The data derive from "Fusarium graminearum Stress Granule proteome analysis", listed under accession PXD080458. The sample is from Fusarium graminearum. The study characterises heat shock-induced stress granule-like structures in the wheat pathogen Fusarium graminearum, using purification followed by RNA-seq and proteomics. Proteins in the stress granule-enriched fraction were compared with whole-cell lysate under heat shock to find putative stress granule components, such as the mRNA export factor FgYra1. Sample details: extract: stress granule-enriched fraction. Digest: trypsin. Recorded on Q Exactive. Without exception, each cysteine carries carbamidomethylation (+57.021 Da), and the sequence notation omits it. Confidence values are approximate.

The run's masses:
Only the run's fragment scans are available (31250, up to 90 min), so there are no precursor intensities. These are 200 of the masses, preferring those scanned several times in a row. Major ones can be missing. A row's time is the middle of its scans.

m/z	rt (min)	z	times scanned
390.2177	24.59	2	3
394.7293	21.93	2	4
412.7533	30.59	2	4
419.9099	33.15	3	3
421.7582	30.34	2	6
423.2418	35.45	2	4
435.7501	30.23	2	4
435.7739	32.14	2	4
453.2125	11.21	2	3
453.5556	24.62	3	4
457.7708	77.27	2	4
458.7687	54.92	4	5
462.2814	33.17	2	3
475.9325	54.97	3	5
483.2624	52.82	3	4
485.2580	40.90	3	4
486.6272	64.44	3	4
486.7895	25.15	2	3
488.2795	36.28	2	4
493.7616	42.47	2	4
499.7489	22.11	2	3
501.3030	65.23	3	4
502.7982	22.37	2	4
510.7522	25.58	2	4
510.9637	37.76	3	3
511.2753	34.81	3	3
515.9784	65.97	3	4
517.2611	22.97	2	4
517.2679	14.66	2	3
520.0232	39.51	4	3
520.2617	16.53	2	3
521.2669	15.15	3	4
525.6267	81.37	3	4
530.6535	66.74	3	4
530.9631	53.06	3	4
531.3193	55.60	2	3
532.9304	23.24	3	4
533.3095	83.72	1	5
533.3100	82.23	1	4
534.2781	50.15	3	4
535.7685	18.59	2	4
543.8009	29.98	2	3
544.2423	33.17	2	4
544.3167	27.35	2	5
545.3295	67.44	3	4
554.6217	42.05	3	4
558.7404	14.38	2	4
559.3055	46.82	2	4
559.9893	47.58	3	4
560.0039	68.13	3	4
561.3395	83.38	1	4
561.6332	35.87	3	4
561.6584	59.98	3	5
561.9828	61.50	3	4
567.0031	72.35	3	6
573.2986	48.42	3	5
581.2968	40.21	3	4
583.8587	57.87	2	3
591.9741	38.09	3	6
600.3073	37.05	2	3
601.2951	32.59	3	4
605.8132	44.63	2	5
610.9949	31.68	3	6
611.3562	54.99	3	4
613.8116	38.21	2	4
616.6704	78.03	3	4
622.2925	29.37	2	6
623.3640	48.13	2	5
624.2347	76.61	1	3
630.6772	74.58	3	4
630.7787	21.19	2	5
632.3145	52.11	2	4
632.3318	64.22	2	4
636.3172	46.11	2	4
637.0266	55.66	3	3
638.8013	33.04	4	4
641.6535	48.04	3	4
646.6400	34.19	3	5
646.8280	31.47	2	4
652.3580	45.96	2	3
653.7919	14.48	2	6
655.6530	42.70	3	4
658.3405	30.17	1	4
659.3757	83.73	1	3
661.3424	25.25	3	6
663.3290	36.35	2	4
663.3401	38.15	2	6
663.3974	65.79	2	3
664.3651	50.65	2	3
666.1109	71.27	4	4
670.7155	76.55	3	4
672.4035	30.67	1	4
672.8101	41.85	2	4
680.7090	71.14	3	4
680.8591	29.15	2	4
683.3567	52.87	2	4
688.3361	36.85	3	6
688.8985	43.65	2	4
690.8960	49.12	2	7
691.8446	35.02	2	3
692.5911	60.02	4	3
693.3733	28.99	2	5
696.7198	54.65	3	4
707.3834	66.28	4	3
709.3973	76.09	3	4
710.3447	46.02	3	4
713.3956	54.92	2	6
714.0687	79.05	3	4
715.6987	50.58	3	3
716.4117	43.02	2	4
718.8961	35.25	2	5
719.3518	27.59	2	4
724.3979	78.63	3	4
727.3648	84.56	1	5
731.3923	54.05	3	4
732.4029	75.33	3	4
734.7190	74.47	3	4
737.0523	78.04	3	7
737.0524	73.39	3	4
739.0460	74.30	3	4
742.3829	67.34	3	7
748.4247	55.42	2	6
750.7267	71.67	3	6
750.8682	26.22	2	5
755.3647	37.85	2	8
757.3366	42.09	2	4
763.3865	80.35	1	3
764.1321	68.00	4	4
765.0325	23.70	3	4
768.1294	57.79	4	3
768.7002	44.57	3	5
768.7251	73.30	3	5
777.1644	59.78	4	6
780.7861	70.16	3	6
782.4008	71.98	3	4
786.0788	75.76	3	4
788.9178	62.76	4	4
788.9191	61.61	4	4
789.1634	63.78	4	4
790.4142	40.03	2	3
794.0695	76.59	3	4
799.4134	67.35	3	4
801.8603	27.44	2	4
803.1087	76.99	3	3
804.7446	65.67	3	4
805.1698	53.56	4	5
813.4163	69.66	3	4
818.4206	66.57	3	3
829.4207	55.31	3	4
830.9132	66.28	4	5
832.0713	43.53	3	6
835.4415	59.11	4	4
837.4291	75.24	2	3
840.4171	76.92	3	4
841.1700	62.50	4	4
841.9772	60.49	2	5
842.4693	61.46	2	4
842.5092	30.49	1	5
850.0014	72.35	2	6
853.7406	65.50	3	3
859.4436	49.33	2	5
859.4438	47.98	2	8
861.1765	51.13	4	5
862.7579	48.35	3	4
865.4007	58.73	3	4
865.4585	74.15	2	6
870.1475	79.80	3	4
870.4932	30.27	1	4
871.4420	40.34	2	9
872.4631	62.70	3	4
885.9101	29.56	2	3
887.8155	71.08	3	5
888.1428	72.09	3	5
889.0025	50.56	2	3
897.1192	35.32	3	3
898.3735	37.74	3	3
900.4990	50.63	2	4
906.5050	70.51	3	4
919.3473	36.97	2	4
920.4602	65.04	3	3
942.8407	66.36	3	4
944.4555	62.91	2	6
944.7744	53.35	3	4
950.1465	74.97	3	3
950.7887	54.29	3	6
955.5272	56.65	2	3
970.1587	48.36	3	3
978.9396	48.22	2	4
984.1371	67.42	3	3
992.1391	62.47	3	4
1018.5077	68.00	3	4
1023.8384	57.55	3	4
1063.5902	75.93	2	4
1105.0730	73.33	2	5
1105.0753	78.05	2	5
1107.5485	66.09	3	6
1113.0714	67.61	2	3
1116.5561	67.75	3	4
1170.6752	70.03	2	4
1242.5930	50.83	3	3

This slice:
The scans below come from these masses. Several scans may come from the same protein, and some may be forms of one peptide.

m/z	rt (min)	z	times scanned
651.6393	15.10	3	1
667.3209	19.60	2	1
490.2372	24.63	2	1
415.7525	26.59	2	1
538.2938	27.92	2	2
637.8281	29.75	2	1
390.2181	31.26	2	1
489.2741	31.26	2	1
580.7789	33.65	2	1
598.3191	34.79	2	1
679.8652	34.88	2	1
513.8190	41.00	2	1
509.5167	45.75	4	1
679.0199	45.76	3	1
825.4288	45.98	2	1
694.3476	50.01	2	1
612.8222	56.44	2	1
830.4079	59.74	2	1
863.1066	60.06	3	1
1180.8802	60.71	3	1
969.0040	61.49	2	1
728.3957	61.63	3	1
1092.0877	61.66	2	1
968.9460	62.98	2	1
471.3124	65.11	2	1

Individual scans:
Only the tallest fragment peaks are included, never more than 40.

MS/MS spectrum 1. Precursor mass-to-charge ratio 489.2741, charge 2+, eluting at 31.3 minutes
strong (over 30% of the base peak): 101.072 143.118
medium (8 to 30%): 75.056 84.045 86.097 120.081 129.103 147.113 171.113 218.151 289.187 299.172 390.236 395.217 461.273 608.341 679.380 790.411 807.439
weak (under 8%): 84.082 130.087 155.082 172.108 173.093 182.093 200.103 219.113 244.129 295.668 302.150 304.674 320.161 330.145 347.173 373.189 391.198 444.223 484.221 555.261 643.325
Peptide candidates:
  GIQAFATAAK, confident, 99%
Protein: Ran GTPase activating protein 1 (MDCFG202_LOCUS496128, A0A9N8WXA6, Gibberella zeae)
What each peak is: immonium Q-NH3 at 84.05, immonium K-NH3 at 84.08, immonium L/I at 86.10, immonium Q at 101.07, immonium F at 120.08, y1-H2O+ at 129.10, y1-NH3+ at 130.09, a2+ at 143.12, y1+ at 147.11, AT-H2O internal at 155.08, b2+ at 171.11, QA-CO internal at 172.11, AT internal at 173.09, QA internal at 200.10, y2+ at 218.15, AF internal at 219.11, ATA internal at 244.13, y3+ at 289.19, y6-H2O++ at 295.67, b3+ at 299.17, FAT-H2O internal at 302.15, y6++ at 304.67, FAT internal at 320.16, QAF internal at 347.17, y4+ at 390.24, AFAT internal at 391.20, y8-H2O++ at 395.22, y5+ at 461.27, y6+ at 608.34, y7+ at 679.38, y8-NH3+ at 790.41, y8+ at 807.44

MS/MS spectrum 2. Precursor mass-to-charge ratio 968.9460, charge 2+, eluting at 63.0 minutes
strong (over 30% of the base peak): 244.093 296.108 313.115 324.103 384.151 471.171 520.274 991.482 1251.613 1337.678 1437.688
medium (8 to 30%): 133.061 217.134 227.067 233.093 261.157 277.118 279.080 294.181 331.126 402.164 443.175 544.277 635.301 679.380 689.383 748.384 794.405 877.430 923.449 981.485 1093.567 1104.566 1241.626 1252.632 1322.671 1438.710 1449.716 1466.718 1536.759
Peptide candidates:
  CYFEPFGLEDGQSLFK, confident, 99%
Protein: Uncharacterized protein (MDCFG202_LOCUS307122, A0A9N8RFR3, Gibberella zeae)
What each peak is: FE internal at 277.12, y2+ at 294.18, a2+ at 296.11, b2+ at 324.10, a3+ at 443.18, b3+ at 471.17, PFGLE internal at 544.28, y6+ at 679.38, y7+ at 794.41, y8+ at 923.45, y10+ at 1093.57, y12+ at 1337.68, y13+ at 1466.72

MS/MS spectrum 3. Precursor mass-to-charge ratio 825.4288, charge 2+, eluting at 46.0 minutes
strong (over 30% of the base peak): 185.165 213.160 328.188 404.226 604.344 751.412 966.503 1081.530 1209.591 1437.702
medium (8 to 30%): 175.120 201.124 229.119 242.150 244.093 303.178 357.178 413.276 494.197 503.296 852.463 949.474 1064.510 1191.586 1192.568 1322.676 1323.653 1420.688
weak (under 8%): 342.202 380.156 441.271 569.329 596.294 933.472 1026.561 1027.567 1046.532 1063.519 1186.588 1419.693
Peptide candidates:
  VLDLQDNTFTVTGAR, confident, 99%
Protein: Ran GTPase activating protein 1 (MDCFG202_LOCUS496128, A0A9N8WXA6, Gibberella zeae)
What each peak is: y1+ at 175.12, a2+ at 185.17, TV internal at 201.12, b2+ at 213.16, LD internal at 229.12, LQ internal at 242.15, QD internal at 244.09, y3+ at 303.18, b3+ at 328.19, LDL internal at 342.20, DLQ internal at 357.18, y4+ at 404.23, a4+ at 413.28, b4+ at 441.27, y5+ at 503.30, b5+ at 569.33, y11-H2O++ at 596.29, y6+ at 604.34, y7+ at 751.41, y8+ at 852.46, y9-NH3+ at 949.47, y9+ at 966.50, y10-H2O+ at 1063.52, y10-NH3+ at 1064.51, y10+ at 1081.53, y11-H2O+ at 1191.59, y11-NH3+ at 1192.57, y11+ at 1209.59, y12+ at 1322.68, y13-H2O+ at 1419.69, y13+ at 1437.70

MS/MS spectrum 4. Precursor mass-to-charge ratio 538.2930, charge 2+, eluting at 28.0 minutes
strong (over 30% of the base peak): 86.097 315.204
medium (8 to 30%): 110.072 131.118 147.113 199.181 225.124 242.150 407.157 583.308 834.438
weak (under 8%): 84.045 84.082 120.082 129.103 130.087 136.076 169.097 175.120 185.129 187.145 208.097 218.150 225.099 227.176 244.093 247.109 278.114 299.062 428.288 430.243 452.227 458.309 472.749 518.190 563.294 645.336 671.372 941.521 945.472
Peptide candidates:
  LQYNEIPAK, confident, 99%
Protein: Ran GTPase activating protein 1 (MDCFG202_LOCUS496128, A0A9N8WXA6, Gibberella zeae)
What each peak is: immonium E-H2O at 84.05, immonium K-NH3 at 84.08, immonium L/I at 86.10, y1-H2O+ at 129.10, y1-NH3+ at 130.09, immonium Y at 136.08, y1+ at 147.11, PA internal at 169.10, y2+ at 218.15, b2-NH3+ at 225.12, b2+ at 242.15, NE internal at 244.09, YN internal at 278.11, y3+ at 315.20, YNE internal at 407.16, y4+ at 428.29, y8-H2O++ at 472.75, y6+ at 671.37, y7+ at 834.44, y8-NH3+ at 945.47

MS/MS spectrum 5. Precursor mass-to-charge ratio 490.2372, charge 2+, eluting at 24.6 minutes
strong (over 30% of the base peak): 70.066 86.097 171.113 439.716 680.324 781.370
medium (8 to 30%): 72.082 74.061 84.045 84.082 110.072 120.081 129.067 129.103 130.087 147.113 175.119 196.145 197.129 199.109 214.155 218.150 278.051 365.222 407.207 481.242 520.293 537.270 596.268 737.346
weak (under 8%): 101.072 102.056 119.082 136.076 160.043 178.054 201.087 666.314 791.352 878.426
Peptide candidates:
  TPTCITMR, confident, 99%
Protein: Uncharacterized protein (MDCFG202_LOCUS307122, A0A9N8RFR3, Gibberella zeae)
What each peak is: immonium P at 70.07, a1+ at 74.06, immonium L/I at 86.10, a2+ at 171.11, y1+ at 175.12, b2+ at 199.11, y3+ at 407.21, y7++ at 439.72, y4+ at 520.29, y5+ at 680.32, y6+ at 781.37, y7+ at 878.43
Probably co-isolated: QIAEGDFAK [z=2] - y1+ at 147.11, y2+ at 218.15, y3+ at 365.22, y5+ at 537.27, y6+ at 666.31, y7+ at 737.35

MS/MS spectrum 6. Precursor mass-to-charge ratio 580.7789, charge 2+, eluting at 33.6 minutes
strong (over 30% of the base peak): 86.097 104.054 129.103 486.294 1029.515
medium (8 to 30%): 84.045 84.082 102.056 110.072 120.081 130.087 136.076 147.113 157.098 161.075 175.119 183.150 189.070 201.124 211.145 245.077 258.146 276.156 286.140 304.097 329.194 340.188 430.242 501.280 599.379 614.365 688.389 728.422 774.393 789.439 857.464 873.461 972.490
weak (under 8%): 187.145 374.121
Peptide candidates:
  MGDEELPIEK, confident, 99%
Protein: Protein HRI1 (FUG_LOCUS72919, A0A4E9DPJ0, Gibberella zeae)
What each peak is: immonium E-H2O at 84.05, immonium K-NH3 at 84.08, immonium L/I at 86.10, immonium E at 102.06, immonium M at 104.05, y1-H2O+ at 129.10, y1-NH3+ at 130.09, y1+ at 147.11, a2+ at 161.08, LP-CO internal at 183.15, b2+ at 189.07, LP internal at 211.15, DE internal at 245.08, y2-H2O+ at 258.15, y2+ at 276.16, b3+ at 304.10, ELP internal at 340.19, DEE internal at 374.12, y4+ at 486.29, y5+ at 599.38, y6+ at 728.42, y7+ at 857.46, y8+ at 972.49, y9+ at 1029.52

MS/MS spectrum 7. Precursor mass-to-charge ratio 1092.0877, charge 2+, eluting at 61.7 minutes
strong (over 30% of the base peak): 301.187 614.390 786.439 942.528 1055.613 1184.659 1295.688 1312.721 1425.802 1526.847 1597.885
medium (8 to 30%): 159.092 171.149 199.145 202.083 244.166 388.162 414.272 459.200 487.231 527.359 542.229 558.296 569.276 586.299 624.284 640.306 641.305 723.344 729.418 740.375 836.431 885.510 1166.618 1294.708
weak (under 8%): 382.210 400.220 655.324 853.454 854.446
Peptide candidates:
  VVSNWATIQELGVGDSLLGPK, confident, 99%
Protein: Ran GTPase activating protein 1 (MDCFG202_LOCUS496128, A0A9N8WXA6, Gibberella zeae)
What each peak is: immonium W at 159.09, a2+ at 171.15, b2+ at 199.15, SN internal at 202.08, y2+ at 244.17, y3+ at 301.19, b4-H2O+ at 382.21, SNW internal at 388.16, b4+ at 400.22, y4+ at 414.27, SNWA internal at 459.20, VSNW internal at 487.23, y5+ at 527.36, b5-NH3+ at 569.28, b5+ at 586.30, y6+ at 614.39, b6-NH3+ at 640.31, y7+ at 729.42, b7-H2O+ at 740.38, y8+ at 786.44, b8-H2O+ at 853.45, b8-NH3+ at 854.45, y9+ at 885.51, y10+ at 942.53, y11+ at 1055.61, y12+ at 1184.66, y13-H2O+ at 1294.71, y13-NH3+ at 1295.69, y13+ at 1312.72, y14+ at 1425.80, y15+ at 1526.85, y16+ at 1597.89

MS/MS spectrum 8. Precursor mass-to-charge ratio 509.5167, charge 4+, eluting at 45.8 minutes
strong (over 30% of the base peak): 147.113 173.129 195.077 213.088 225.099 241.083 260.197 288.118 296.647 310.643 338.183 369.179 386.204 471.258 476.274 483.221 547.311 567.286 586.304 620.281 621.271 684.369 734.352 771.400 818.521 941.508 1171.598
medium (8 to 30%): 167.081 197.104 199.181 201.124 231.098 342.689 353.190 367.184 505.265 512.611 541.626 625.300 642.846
Peptide candidates:
  QEGVSHLLTEGLSHASELK, confident, 99%
Protein: Ran GTPase activating protein 1 (MDCFG202_LOCUS496128, A0A9N8WXA6, Gibberella zeae)
What each peak is: y1+ at 147.11, LS-CO internal at 173.13, SH-CO internal at 197.10, LS internal at 201.12, TE-H2O internal at 213.09, SH internal at 225.10, TE internal at 231.10, b2-NH3+ at 241.08, y2+ at 260.20, TEG internal at 288.12, b6-H2O++ at 310.64, SHL internal at 338.18, y6++ at 342.69, b7-H2O++ at 367.18, y7++ at 386.20, y9++ at 471.26, y4+ at 476.27, b5-H2O+ at 483.22, precursor-NH3++++ at 505.27, y5+ at 547.31, b11-H2O++ at 567.29, y11++ at 586.30, b6-H2O+ at 620.28, y12++ at 642.85, y6+ at 684.37, b7-NH3+ at 734.35, y7+ at 771.40, y9+ at 941.51, y11+ at 1171.60

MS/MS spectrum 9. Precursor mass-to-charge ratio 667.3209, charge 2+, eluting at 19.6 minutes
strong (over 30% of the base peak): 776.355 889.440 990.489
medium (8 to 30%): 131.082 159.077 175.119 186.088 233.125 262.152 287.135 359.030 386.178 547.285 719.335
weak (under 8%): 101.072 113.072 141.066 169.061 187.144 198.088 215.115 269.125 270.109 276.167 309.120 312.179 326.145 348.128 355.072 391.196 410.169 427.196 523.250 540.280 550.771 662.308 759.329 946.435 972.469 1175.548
Peptide candidates:
  GTGQTLGGDGVESR, confident, 99%
Protein: UBX domain-containing protein 1 (FUG_LOCUS18560, A0A2H3H3U1, Gibberella zeae)
What each peak is: immonium Q at 101.07, a2+ at 131.08, b2-H2O+ at 141.07, b2+ at 159.08, y1+ at 175.12, GQ internal at 186.09, b3-H2O+ at 198.09, y2+ at 262.15, TGQ-H2O internal at 269.13, TGQ internal at 287.14, b4-H2O+ at 326.15, y3+ at 391.20, b5-H2O+ at 427.20, b6-H2O+ at 540.28, y5+ at 547.29, y11-H2O++ at 550.77, y6+ at 662.31, y7+ at 719.34, y8-NH3+ at 759.33, y8+ at 776.36, y9+ at 889.44, y10-H2O+ at 972.47, y10+ at 990.49

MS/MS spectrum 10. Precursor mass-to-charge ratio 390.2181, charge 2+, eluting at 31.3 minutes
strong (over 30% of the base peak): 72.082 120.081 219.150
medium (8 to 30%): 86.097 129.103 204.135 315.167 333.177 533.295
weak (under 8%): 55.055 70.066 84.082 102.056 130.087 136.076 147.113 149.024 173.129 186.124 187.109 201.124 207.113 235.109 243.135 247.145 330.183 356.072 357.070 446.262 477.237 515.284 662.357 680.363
Peptide candidates:
  VFSLEGK, confident, 99%
Protein: Ran GTPase activating protein 1 (MDCFG202_LOCUS496128, A0A9N8WXA6, Gibberella zeae)
What each peak is: immonium V at 72.08, immonium K-NH3 at 84.08, immonium L/I at 86.10, immonium E at 102.06, immonium F at 120.08, y1-H2O+ at 129.10, y1-NH3+ at 130.09, y1+ at 147.11, SL-CO internal at 173.13, y2-H2O+ at 186.12, y2-NH3+ at 187.11, SL internal at 201.12, y2+ at 204.14, FS-CO internal at 207.11, a2+ at 219.15, FS internal at 235.11, LE internal at 243.14, b2+ at 247.15, y3-H2O+ at 315.17, y3+ at 333.18, y4+ at 446.26, FSLE internal at 477.24, y5-H2O+ at 515.28, y5+ at 533.30, y6-H2O+ at 662.36, y6+ at 680.36

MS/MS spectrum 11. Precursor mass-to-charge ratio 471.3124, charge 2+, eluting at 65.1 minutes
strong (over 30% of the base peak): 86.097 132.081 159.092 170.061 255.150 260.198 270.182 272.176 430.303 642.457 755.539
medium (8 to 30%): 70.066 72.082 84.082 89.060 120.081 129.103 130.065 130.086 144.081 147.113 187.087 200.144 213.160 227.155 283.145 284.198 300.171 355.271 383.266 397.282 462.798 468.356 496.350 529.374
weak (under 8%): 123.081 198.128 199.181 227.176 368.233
Peptide candidates:
  WLLVGLLK, confident, 99%
Protein: COP9 signalosome complex subunit 3 N-terminal helical repeats domain-containing protein (MDCFG202_LOCUS434345, A0A2H3FFG6, Gibberella zeae)
What each peak is: immonium V at 72.08, immonium K-NH3 at 84.08, immonium L/I at 86.10, y1-H2O+ at 129.10, y1-NH3+ at 130.09, y1+ at 147.11, immonium W at 159.09, LL-CO internal at 199.18, LV internal at 213.16, LL internal at 227.18, y2+ at 260.20, LVG internal at 270.18, a2+ at 272.18, GLL internal at 284.20, b2+ at 300.17, y3-H2O+ at 355.27, LLVG internal at 383.27, y4+ at 430.30, precursor-NH3++ at 462.80, y5+ at 529.37, y6+ at 642.46, y7+ at 755.54

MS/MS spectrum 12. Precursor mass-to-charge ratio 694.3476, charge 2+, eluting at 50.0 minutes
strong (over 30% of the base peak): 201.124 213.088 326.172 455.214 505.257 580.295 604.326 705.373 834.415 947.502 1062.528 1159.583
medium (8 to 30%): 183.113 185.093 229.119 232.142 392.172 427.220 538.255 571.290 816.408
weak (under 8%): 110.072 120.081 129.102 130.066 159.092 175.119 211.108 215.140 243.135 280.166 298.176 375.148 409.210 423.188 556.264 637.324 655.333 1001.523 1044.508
Peptide candidates:
  EVPDLETVICGR, confident, 99%
Protein: Ran GTPase activating protein 1 (MDCFG202_LOCUS496128, A0A9N8WXA6, Gibberella zeae)
What each peak is: y1+ at 175.12, PD-CO internal at 185.09, a2+ at 201.12, b2-H2O+ at 211.11, PD internal at 213.09, LE-CO internal at 215.14, b2+ at 229.12, y2+ at 232.14, LE internal at 243.14, a3+ at 298.18, b3+ at 326.17, y3-NH3+ at 375.15, y3+ at 392.17, b4-H2O+ at 423.19, PDLE internal at 455.21, y4+ at 505.26, PDLET internal at 556.26, y10-H2O++ at 571.29, y10++ at 580.30, y5+ at 604.33, PDLETV internal at 655.33, y6+ at 705.37, y7-H2O+ at 816.41, y7+ at 834.42, y8+ at 947.50, y9-H2O+ at 1044.51, y9+ at 1062.53, y10+ at 1159.58

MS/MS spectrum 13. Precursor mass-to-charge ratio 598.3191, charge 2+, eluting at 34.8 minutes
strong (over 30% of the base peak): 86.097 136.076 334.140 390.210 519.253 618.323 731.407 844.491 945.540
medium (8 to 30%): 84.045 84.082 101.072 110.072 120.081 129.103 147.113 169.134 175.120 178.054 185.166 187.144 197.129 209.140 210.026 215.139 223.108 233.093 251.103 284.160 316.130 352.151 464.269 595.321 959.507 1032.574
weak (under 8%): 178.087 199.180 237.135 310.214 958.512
Peptide candidates:
  YSTLLVESGAR, confident, 99%
Protein: Uncharacterized protein (MDCFG202_LOCUS307122, A0A9N8RFR3, Gibberella zeae)
What each peak is: immonium E-H2O at 84.05, immonium L/I at 86.10, immonium Y at 136.08, y1+ at 175.12, TL-CO internal at 187.14, TL-H2O internal at 197.13, TL internal at 215.14, a2+ at 223.11, b2-H2O+ at 233.09, b2+ at 251.10, b3-H2O+ at 334.14, b3+ at 352.15, y4+ at 390.21, y9-H2O++ at 464.27, y5+ at 519.25, y6+ at 618.32, y7+ at 731.41, y8+ at 844.49, y9+ at 945.54, y10+ at 1032.57

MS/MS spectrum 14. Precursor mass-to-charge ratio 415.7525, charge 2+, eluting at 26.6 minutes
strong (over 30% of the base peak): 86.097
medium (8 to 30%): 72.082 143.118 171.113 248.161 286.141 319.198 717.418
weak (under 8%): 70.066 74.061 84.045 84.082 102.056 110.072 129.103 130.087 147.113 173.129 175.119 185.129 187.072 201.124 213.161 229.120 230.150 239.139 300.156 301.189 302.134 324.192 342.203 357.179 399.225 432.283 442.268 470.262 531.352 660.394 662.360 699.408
Peptide candidates:
  LGEVLATK, confident, 99%
Protein: Ran GTPase activating protein 1 (MDCFG202_LOCUS496128, A0A9N8WXA6, Gibberella zeae)
What each peak is: immonium V at 72.08, immonium T at 74.06, immonium E-H2O at 84.05, immonium K-NH3 at 84.08, immonium L/I at 86.10, immonium E at 102.06, y1-H2O+ at 129.10, y1-NH3+ at 130.09, a2+ at 143.12, y1+ at 147.11, b2+ at 171.11, LA internal at 185.13, GE internal at 187.07, EV-CO internal at 201.12, VL internal at 213.16, EV internal at 229.12, y2-H2O+ at 230.15, y2+ at 248.16, GEV internal at 286.14, b3+ at 300.16, y3-H2O+ at 301.19, y3+ at 319.20, EVL-H2O internal at 324.19, EVL internal at 342.20, b4+ at 399.23, y4+ at 432.28, y5+ at 531.35, y6+ at 660.39, y7-H2O+ at 699.41, y7+ at 717.42

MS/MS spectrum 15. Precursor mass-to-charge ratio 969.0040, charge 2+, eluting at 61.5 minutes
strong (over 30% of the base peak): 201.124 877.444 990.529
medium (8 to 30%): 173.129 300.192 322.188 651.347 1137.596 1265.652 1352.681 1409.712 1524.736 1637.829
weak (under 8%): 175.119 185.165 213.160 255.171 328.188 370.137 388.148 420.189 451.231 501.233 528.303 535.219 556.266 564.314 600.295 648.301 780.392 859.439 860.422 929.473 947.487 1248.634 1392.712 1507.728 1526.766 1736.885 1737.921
Peptide candidates: no peptide assigned

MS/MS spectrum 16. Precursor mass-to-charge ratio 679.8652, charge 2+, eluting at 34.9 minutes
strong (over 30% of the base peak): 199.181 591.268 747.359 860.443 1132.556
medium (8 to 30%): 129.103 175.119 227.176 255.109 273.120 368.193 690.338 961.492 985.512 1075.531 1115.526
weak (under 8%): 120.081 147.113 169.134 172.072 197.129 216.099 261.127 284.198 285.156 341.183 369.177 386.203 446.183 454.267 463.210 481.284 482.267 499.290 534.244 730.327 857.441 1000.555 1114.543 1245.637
Peptide candidates:
  ILGNTLGVGACQR, confident, 99%
Protein: Ran GTPase activating protein 1 (MDCFG202_LOCUS496128, A0A9N8WXA6, Gibberella zeae)
What each peak is: GN internal at 172.07, y1+ at 175.12, a2+ at 199.18, NT internal at 216.10, b2+ at 227.18, GNT-H2O internal at 255.11, GNT internal at 273.12, b3+ at 284.20, LGN internal at 285.16, LGNT internal at 386.20, y3-NH3+ at 446.18, y3+ at 463.21, b5-NH3+ at 482.27, b5+ at 499.29, y4+ at 534.24, y5+ at 591.27, y6+ at 690.34, y7-NH3+ at 730.33, y7+ at 747.36, y8+ at 860.44, y9+ at 961.49, y10+ at 1075.53, y11-H2O+ at 1114.54, y11-NH3+ at 1115.53, y11+ at 1132.56, y12+ at 1245.64

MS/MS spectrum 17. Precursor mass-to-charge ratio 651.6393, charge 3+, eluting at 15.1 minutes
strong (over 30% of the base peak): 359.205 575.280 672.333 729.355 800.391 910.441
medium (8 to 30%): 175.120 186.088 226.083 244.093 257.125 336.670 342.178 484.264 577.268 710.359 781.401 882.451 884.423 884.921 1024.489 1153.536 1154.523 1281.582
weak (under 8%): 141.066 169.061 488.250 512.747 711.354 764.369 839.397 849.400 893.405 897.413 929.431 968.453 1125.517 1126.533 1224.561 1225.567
Peptide candidates:
  ANAARPEAENEAGPSEPSR, confident, 99%
Protein: UBX domain-containing protein 1 (FUG_LOCUS18560, A0A2H3H3U1, Gibberella zeae)
What each peak is: b2-NH3+ at 169.06, y1+ at 175.12, b2+ at 186.09, EN-H2O internal at 226.08, EN internal at 244.09, b3+ at 257.13, y6++ at 336.67, y3-NH3+ at 342.18, y3+ at 359.21, b5+ at 484.26, y4+ at 488.25, b10++ at 512.75, y5+ at 575.28, b11++ at 577.27, y6+ at 672.33, b7+ at 710.36, y7+ at 729.36, b8-NH3+ at 764.37, b8+ at 781.40, y8+ at 800.39, a9+ at 882.45, y17++ at 884.42, y17++ isotope at 884.92, b9-NH3+ at 893.41, b9+ at 910.44, y9+ at 929.43, b10+ at 1024.49, b11+ at 1153.54, y11-H2O+ at 1154.52, b12+ at 1224.56, b12+ isotope at 1225.57, b13+ at 1281.58

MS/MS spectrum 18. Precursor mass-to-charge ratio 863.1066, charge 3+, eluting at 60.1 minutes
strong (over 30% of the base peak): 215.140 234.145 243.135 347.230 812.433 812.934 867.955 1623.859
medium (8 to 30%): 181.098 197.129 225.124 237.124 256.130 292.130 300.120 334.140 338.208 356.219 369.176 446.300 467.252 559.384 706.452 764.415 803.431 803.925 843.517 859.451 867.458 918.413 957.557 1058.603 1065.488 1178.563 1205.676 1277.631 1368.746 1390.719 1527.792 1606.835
Peptide candidates:
  ELLESTYQPGTYFTNHFLVLSK, confident, 99%
Protein: Uncharacterized protein (MDCFG202_LOCUS307122, A0A9N8RFR3, Gibberella zeae)
What each peak is: a2+ at 215.14, b2-H2O+ at 225.12, y2+ at 234.15, b2+ at 243.14, PGT internal at 256.13, YQ internal at 292.13, b3-H2O+ at 338.21, y3+ at 347.23, b3+ at 356.22, y4+ at 446.30, b4-H2O+ at 467.25, y5+ at 559.38, y6+ at 706.45, y14-H2O++ at 803.43, y14-NH3++ at 803.93, y14++ at 812.43, y14++ isotope at 812.93, y7+ at 843.52, y15-H2O++ at 867.46, y15-NH3++ at 867.96, y8+ at 957.56, y9+ at 1058.60, y10+ at 1205.68, y11+ at 1368.75, y14-NH3+ at 1606.84, y14+ at 1623.86

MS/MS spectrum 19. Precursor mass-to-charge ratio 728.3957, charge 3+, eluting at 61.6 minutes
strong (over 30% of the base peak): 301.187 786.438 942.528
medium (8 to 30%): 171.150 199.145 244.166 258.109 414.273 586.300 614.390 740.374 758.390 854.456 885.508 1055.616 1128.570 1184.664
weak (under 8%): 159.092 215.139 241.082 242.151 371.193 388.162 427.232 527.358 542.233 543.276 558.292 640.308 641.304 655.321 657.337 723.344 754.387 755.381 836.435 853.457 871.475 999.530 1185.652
The same neutral mass as scan 7, at another charge and at about the same time. Recurring here: scan 7's y4+, y5+, y6+, y8+, y9+, y10+, y11+ and y12+.
Peptide candidates:
  VVSNWATIQELGVGDSLLGPK, confident, 99%
Protein: Ran GTPase activating protein 1 (MDCFG202_LOCUS496128, A0A9N8WXA6, Gibberella zeae)
What each peak is: immonium W at 159.09, a2+ at 171.15, b2+ at 199.15, TI internal at 215.14, IQ internal at 242.15, y2+ at 244.17, QE internal at 258.11, y3+ at 301.19, IQE internal at 371.19, SNW internal at 388.16, y4+ at 414.27, y5+ at 527.36, b5+ at 586.30, y6+ at 614.39, b6-NH3+ at 640.31, b6+ at 657.34, b7-H2O+ at 740.37, b7+ at 758.39, y8+ at 786.44, b8-H2O+ at 853.46, b8-H2O+ isotope at 854.46, b8+ at 871.48, y9+ at 885.51, y10+ at 942.53, b9+ at 999.53, y11+ at 1055.62, b10+ at 1128.57, y12+ at 1184.66

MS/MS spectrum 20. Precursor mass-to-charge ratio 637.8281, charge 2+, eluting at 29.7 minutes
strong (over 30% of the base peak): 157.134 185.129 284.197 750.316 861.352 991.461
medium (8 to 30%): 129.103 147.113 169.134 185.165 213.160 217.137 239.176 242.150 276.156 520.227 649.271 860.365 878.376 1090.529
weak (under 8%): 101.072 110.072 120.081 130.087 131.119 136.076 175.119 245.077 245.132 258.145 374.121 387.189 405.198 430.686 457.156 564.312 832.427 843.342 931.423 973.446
Peptide candidates:
  ALVLQTEDEEK, confident, 99%
Protein: Protein HRI1 (FUG_LOCUS72919, A0A4E9DPJ0, Gibberella zeae)
What each peak is: immonium Q at 101.07, y1-H2O+ at 129.10, y1-NH3+ at 130.09, y1+ at 147.11, a2+ at 157.13, b2+ at 185.13, LV-CO internal at 185.17, LV internal at 213.16, LQ internal at 242.15, ED internal at 245.08, y2-H2O+ at 258.15, y2+ at 276.16, b3+ at 284.20, EDE internal at 374.12, y3-H2O+ at 387.19, y3+ at 405.20, y7-H2O++ at 430.69, y4+ at 520.23, y5+ at 649.27, y6+ at 750.32, y7-H2O+ at 860.37, y7-NH3+ at 861.35, y7+ at 878.38, y8-H2O+ at 973.45, y8+ at 991.46, y9+ at 1090.53

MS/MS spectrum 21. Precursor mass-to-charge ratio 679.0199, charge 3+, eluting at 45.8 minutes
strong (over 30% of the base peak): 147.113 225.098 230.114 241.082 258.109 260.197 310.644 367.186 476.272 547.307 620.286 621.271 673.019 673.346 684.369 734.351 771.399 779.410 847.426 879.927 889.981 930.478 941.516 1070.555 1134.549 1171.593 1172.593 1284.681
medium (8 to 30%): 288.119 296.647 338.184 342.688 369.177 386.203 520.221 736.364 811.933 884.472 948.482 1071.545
Same neutral mass as scan 8, at another charge and at about the same time. Recurring here: scan 8's y4+, y5+, y6+, y6++, y7+, y7++, y9+ and y11+.
Peptide candidates:
  QEGVSHLLTEGLSHASELK, confident, 99%
Protein: Ran GTPase activating protein 1 (MDCFG202_LOCUS496128, A0A9N8WXA6, Gibberella zeae)
What each peak is: y1+ at 147.11, SH internal at 225.10, a2+ at 230.11, b2-NH3+ at 241.08, b2+ at 258.11, y2+ at 260.20, TEG internal at 288.12, b6-H2O++ at 310.64, SHL internal at 338.18, y6++ at 342.69, b7-H2O++ at 367.19, y7++ at 386.20, y4+ at 476.27, y5+ at 547.31, b6-H2O+ at 620.29, precursor-H2O+++ at 673.02, precursor-NH3+++ at 673.35, y6+ at 684.37, b7-NH3+ at 734.35, b14-NH3++ at 736.36, y7+ at 771.40, b8-NH3+ at 847.43, b17-NH3++ at 879.93, y9+ at 941.52, b9-NH3+ at 948.48, y10+ at 1070.56, b11-NH3+ at 1134.55, y11+ at 1171.59, y11+ isotope at 1172.59, y12+ at 1284.68

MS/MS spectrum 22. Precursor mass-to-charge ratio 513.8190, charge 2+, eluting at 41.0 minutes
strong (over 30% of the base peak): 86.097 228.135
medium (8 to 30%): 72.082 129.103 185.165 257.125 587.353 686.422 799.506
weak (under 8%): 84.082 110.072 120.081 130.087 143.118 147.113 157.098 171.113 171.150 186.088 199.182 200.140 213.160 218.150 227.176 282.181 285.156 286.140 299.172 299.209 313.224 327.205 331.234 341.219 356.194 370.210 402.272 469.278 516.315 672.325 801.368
Peptide candidates:
  GGILVANALAK, confident, 99%
Protein: Ran GTPase activating protein 1 (MDCFG202_LOCUS496128, A0A9N8WXA6, Gibberella zeae)
What each peak is: immonium V at 72.08, immonium K-NH3 at 84.08, immonium L/I at 86.10, y1-H2O+ at 129.10, y1-NH3+ at 130.09, GI-CO internal at 143.12, y1+ at 147.11, GI internal at 171.11, LV-CO internal at 185.17, AN internal at 186.09, IL-CO internal at 199.18, a3+ at 200.14, LV internal at 213.16, y2+ at 218.15, IL internal at 227.18, b3+ at 228.14, ANA internal at 257.13, VAN internal at 285.16, NAL internal at 299.17, y3-H2O+ at 313.22, y3+ at 331.23, b4+ at 341.22, VANA internal at 356.19, ANAL internal at 370.21, y4+ at 402.27, y5+ at 516.32, y6+ at 587.35, y7+ at 686.42, y8+ at 799.51

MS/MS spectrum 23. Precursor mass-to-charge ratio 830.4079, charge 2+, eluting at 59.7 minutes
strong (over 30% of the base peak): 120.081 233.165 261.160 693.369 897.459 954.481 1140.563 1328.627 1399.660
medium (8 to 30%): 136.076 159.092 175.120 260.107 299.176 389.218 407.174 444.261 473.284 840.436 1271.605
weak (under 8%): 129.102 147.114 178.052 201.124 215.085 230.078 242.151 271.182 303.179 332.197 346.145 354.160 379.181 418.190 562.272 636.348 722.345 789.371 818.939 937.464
Peptide candidates:
  FIAGMWGGFGYGIQR, confident, 99%
Protein: Uncharacterized protein (MDCFG202_LOCUS307122, A0A9N8RFR3, Gibberella zeae)
What each peak is: immonium F at 120.08, immonium Y at 136.08, immonium W at 159.09, y1+ at 175.12, a2+ at 233.17, IQ internal at 242.15, AGM internal at 260.11, b2+ at 261.16, y2+ at 303.18, b3+ at 332.20, b4+ at 389.22, y4+ at 473.28, y10-NH3++ at 562.27, y5+ at 636.35, y6+ at 693.37, y7+ at 840.44, y8+ at 897.46, y9+ at 954.48, y10+ at 1140.56, y11+ at 1271.61, y12+ at 1328.63, y13+ at 1399.66

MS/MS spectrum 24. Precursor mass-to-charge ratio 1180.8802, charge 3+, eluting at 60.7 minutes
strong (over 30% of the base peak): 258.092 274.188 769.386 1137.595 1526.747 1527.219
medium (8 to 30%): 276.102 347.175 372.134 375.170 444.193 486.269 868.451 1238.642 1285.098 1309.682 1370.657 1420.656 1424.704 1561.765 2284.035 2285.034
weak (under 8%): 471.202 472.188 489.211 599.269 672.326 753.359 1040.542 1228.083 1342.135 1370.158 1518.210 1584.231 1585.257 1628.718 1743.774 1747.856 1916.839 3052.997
Peptide candidates:
  GSMVNPDTGIDTAYEELWHDATPTAVPGEPDVR, confident, 99%
Protein: Protein HRI1 (FUG_LOCUS72919, A0A4E9DPJ0, Gibberella zeae)
What each peak is: b3-H2O+ at 258.09, y2+ at 274.19, b3+ at 276.10, a4+ at 347.18, b4+ at 375.17, b5-H2O+ at 471.20, b5-NH3+ at 472.19, y4+ at 486.27, b5+ at 489.21, PDTGID internal at 599.27, y6+ at 672.33, y7+ at 769.39, y8+ at 868.45, y10+ at 1040.54, y11+ at 1137.60, y12+ at 1238.64, y23++ at 1285.10, y13+ at 1309.68, y25++ at 1370.16, y25++ isotope at 1370.66, y14+ at 1424.70, y28-NH3++ at 1518.21, y15+ at 1561.77, y16+ at 1747.86

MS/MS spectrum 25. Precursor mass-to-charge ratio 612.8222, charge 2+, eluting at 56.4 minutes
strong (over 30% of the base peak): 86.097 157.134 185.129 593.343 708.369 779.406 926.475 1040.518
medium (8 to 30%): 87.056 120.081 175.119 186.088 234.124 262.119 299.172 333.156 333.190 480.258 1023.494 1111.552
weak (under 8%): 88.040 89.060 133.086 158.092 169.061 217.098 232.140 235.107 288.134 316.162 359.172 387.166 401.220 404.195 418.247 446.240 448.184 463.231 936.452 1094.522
Peptide candidates:
  IANFADIFTGR, confident, 99%
Protein: Ran GTPase activating protein 1 (MDCFG202_LOCUS496128, A0A9N8WXA6, Gibberella zeae)
What each peak is: immonium L/I at 86.10, immonium N at 87.06, immonium D at 88.04, immonium F at 120.08, a2+ at 157.13, y1-NH3+ at 158.09, y1+ at 175.12, b2+ at 185.13, AN internal at 186.09, y2+ at 232.14, NF-CO internal at 234.12, NF internal at 262.12, b3+ at 299.17, y3-NH3+ at 316.16, ANF internal at 333.16, y3+ at 333.19, ANFA internal at 404.20, a4+ at 418.25, b4+ at 446.24, NFAD internal at 448.18, y4-NH3+ at 463.23, y4+ at 480.26, y5+ at 593.34, y6+ at 708.37, y7+ at 779.41, y8+ at 926.48, y9-NH3+ at 1023.49, y9+ at 1040.52, y10-NH3+ at 1094.52, y10+ at 1111.55

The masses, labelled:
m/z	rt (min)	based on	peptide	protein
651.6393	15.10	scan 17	ANAARPEAENEAGPSEPSR	UBX domain-containing protein 1 (A0A2H3H3U1)
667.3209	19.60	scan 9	GTGQTLGGDGVESR	UBX domain-containing protein 1 (A0A2H3H3U1)
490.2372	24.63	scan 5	TPTCITMR	Uncharacterized protein (A0A9N8RFR3)
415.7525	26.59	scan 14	LGEVLATK	Ran GTPase activating protein 1 (A0A9N8WXA6)
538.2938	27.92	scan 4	LQYNEIPAK	Ran GTPase activating protein 1 (A0A9N8WXA6)
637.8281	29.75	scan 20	ALVLQTEDEEK	Protein HRI1 (A0A4E9DPJ0)
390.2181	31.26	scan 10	VFSLEGK	Ran GTPase activating protein 1 (A0A9N8WXA6)
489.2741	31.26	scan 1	GIQAFATAAK	Ran GTPase activating protein 1 (A0A9N8WXA6)
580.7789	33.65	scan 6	MGDEELPIEK	Protein HRI1 (A0A4E9DPJ0)
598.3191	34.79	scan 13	YSTLLVESGAR	Uncharacterized protein (A0A9N8RFR3)
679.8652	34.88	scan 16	ILGNTLGVGACQR	Ran GTPase activating protein 1 (A0A9N8WXA6)
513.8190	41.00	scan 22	GGILVANALAK	Ran GTPase activating protein 1 (A0A9N8WXA6)
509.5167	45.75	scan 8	QEGVSHLLTEGLSHASELK	Ran GTPase activating protein 1 (A0A9N8WXA6)
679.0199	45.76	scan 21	QEGVSHLLTEGLSHASELK	Ran GTPase activating protein 1 (A0A9N8WXA6)
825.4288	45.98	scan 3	VLDLQDNTFTVTGAR	Ran GTPase activating protein 1 (A0A9N8WXA6)
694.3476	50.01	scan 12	EVPDLETVICGR	Ran GTPase activating protein 1 (A0A9N8WXA6)
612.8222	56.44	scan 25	IANFADIFTGR	Ran GTPase activating protein 1 (A0A9N8WXA6)
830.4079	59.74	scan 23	FIAGMWGGFGYGIQR	Uncharacterized protein (A0A9N8RFR3)
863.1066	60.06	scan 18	ELLESTYQPGTYFTNHFLVLSK	Uncharacterized protein (A0A9N8RFR3)
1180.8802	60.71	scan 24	GSMVNPDTGIDTAYEELWHDATPTAVPGEPDVR	Protein HRI1 (A0A4E9DPJ0)
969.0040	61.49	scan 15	not assigned	-
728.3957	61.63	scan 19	VVSNWATIQELGVGDSLLGPK	Ran GTPase activating protein 1 (A0A9N8WXA6)
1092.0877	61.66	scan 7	VVSNWATIQELGVGDSLLGPK	Ran GTPase activating protein 1 (A0A9N8WXA6)
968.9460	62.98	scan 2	CYFEPFGLEDGQSLFK	Uncharacterized protein (A0A9N8RFR3)
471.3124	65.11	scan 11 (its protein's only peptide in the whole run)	WLLVGLLK	COP9 signalosome complex subunit 3 N-terminal helical repeats domain-containing protein (A0A2H3FFG6) (rests on one peptide)

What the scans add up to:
- Scans 1, 3, 4, 7, 8, 10, 12, 14, 16, 19, 21, 22 and 25: 11 peptides of Ran GTPase activating protein 1 (MDCFG202_LOCUS496128, A0A9N8WXA6, Gibberella zeae). These scans cover residues 30-36, 63-83, 88-98, 186-197, 230-263, 268-299 and 310-328 of its 443 residues.
- Scans 2, 5, 13, 18 and 23: 5 peptides of Uncharacterized protein (MDCFG202_LOCUS307122, A0A9N8RFR3, Gibberella zeae). These scans cover residues 37-52, 99-113, 133-162 and 227-237 of its 241 residues.
- Scans 6, 20 and 24: 3 peptides of Protein HRI1 (FUG_LOCUS72919, A0A4E9DPJ0, Gibberella zeae). These scans cover residues 113-156 and 197-206 of its 238 residues.
- Scans 9 and 17: 2 peptides of UBX domain-containing protein 1 (FUG_LOCUS18560, A0A2H3H3U1, Gibberella zeae). These scans cover residues 165-183 and 186-199 of its 408 residues.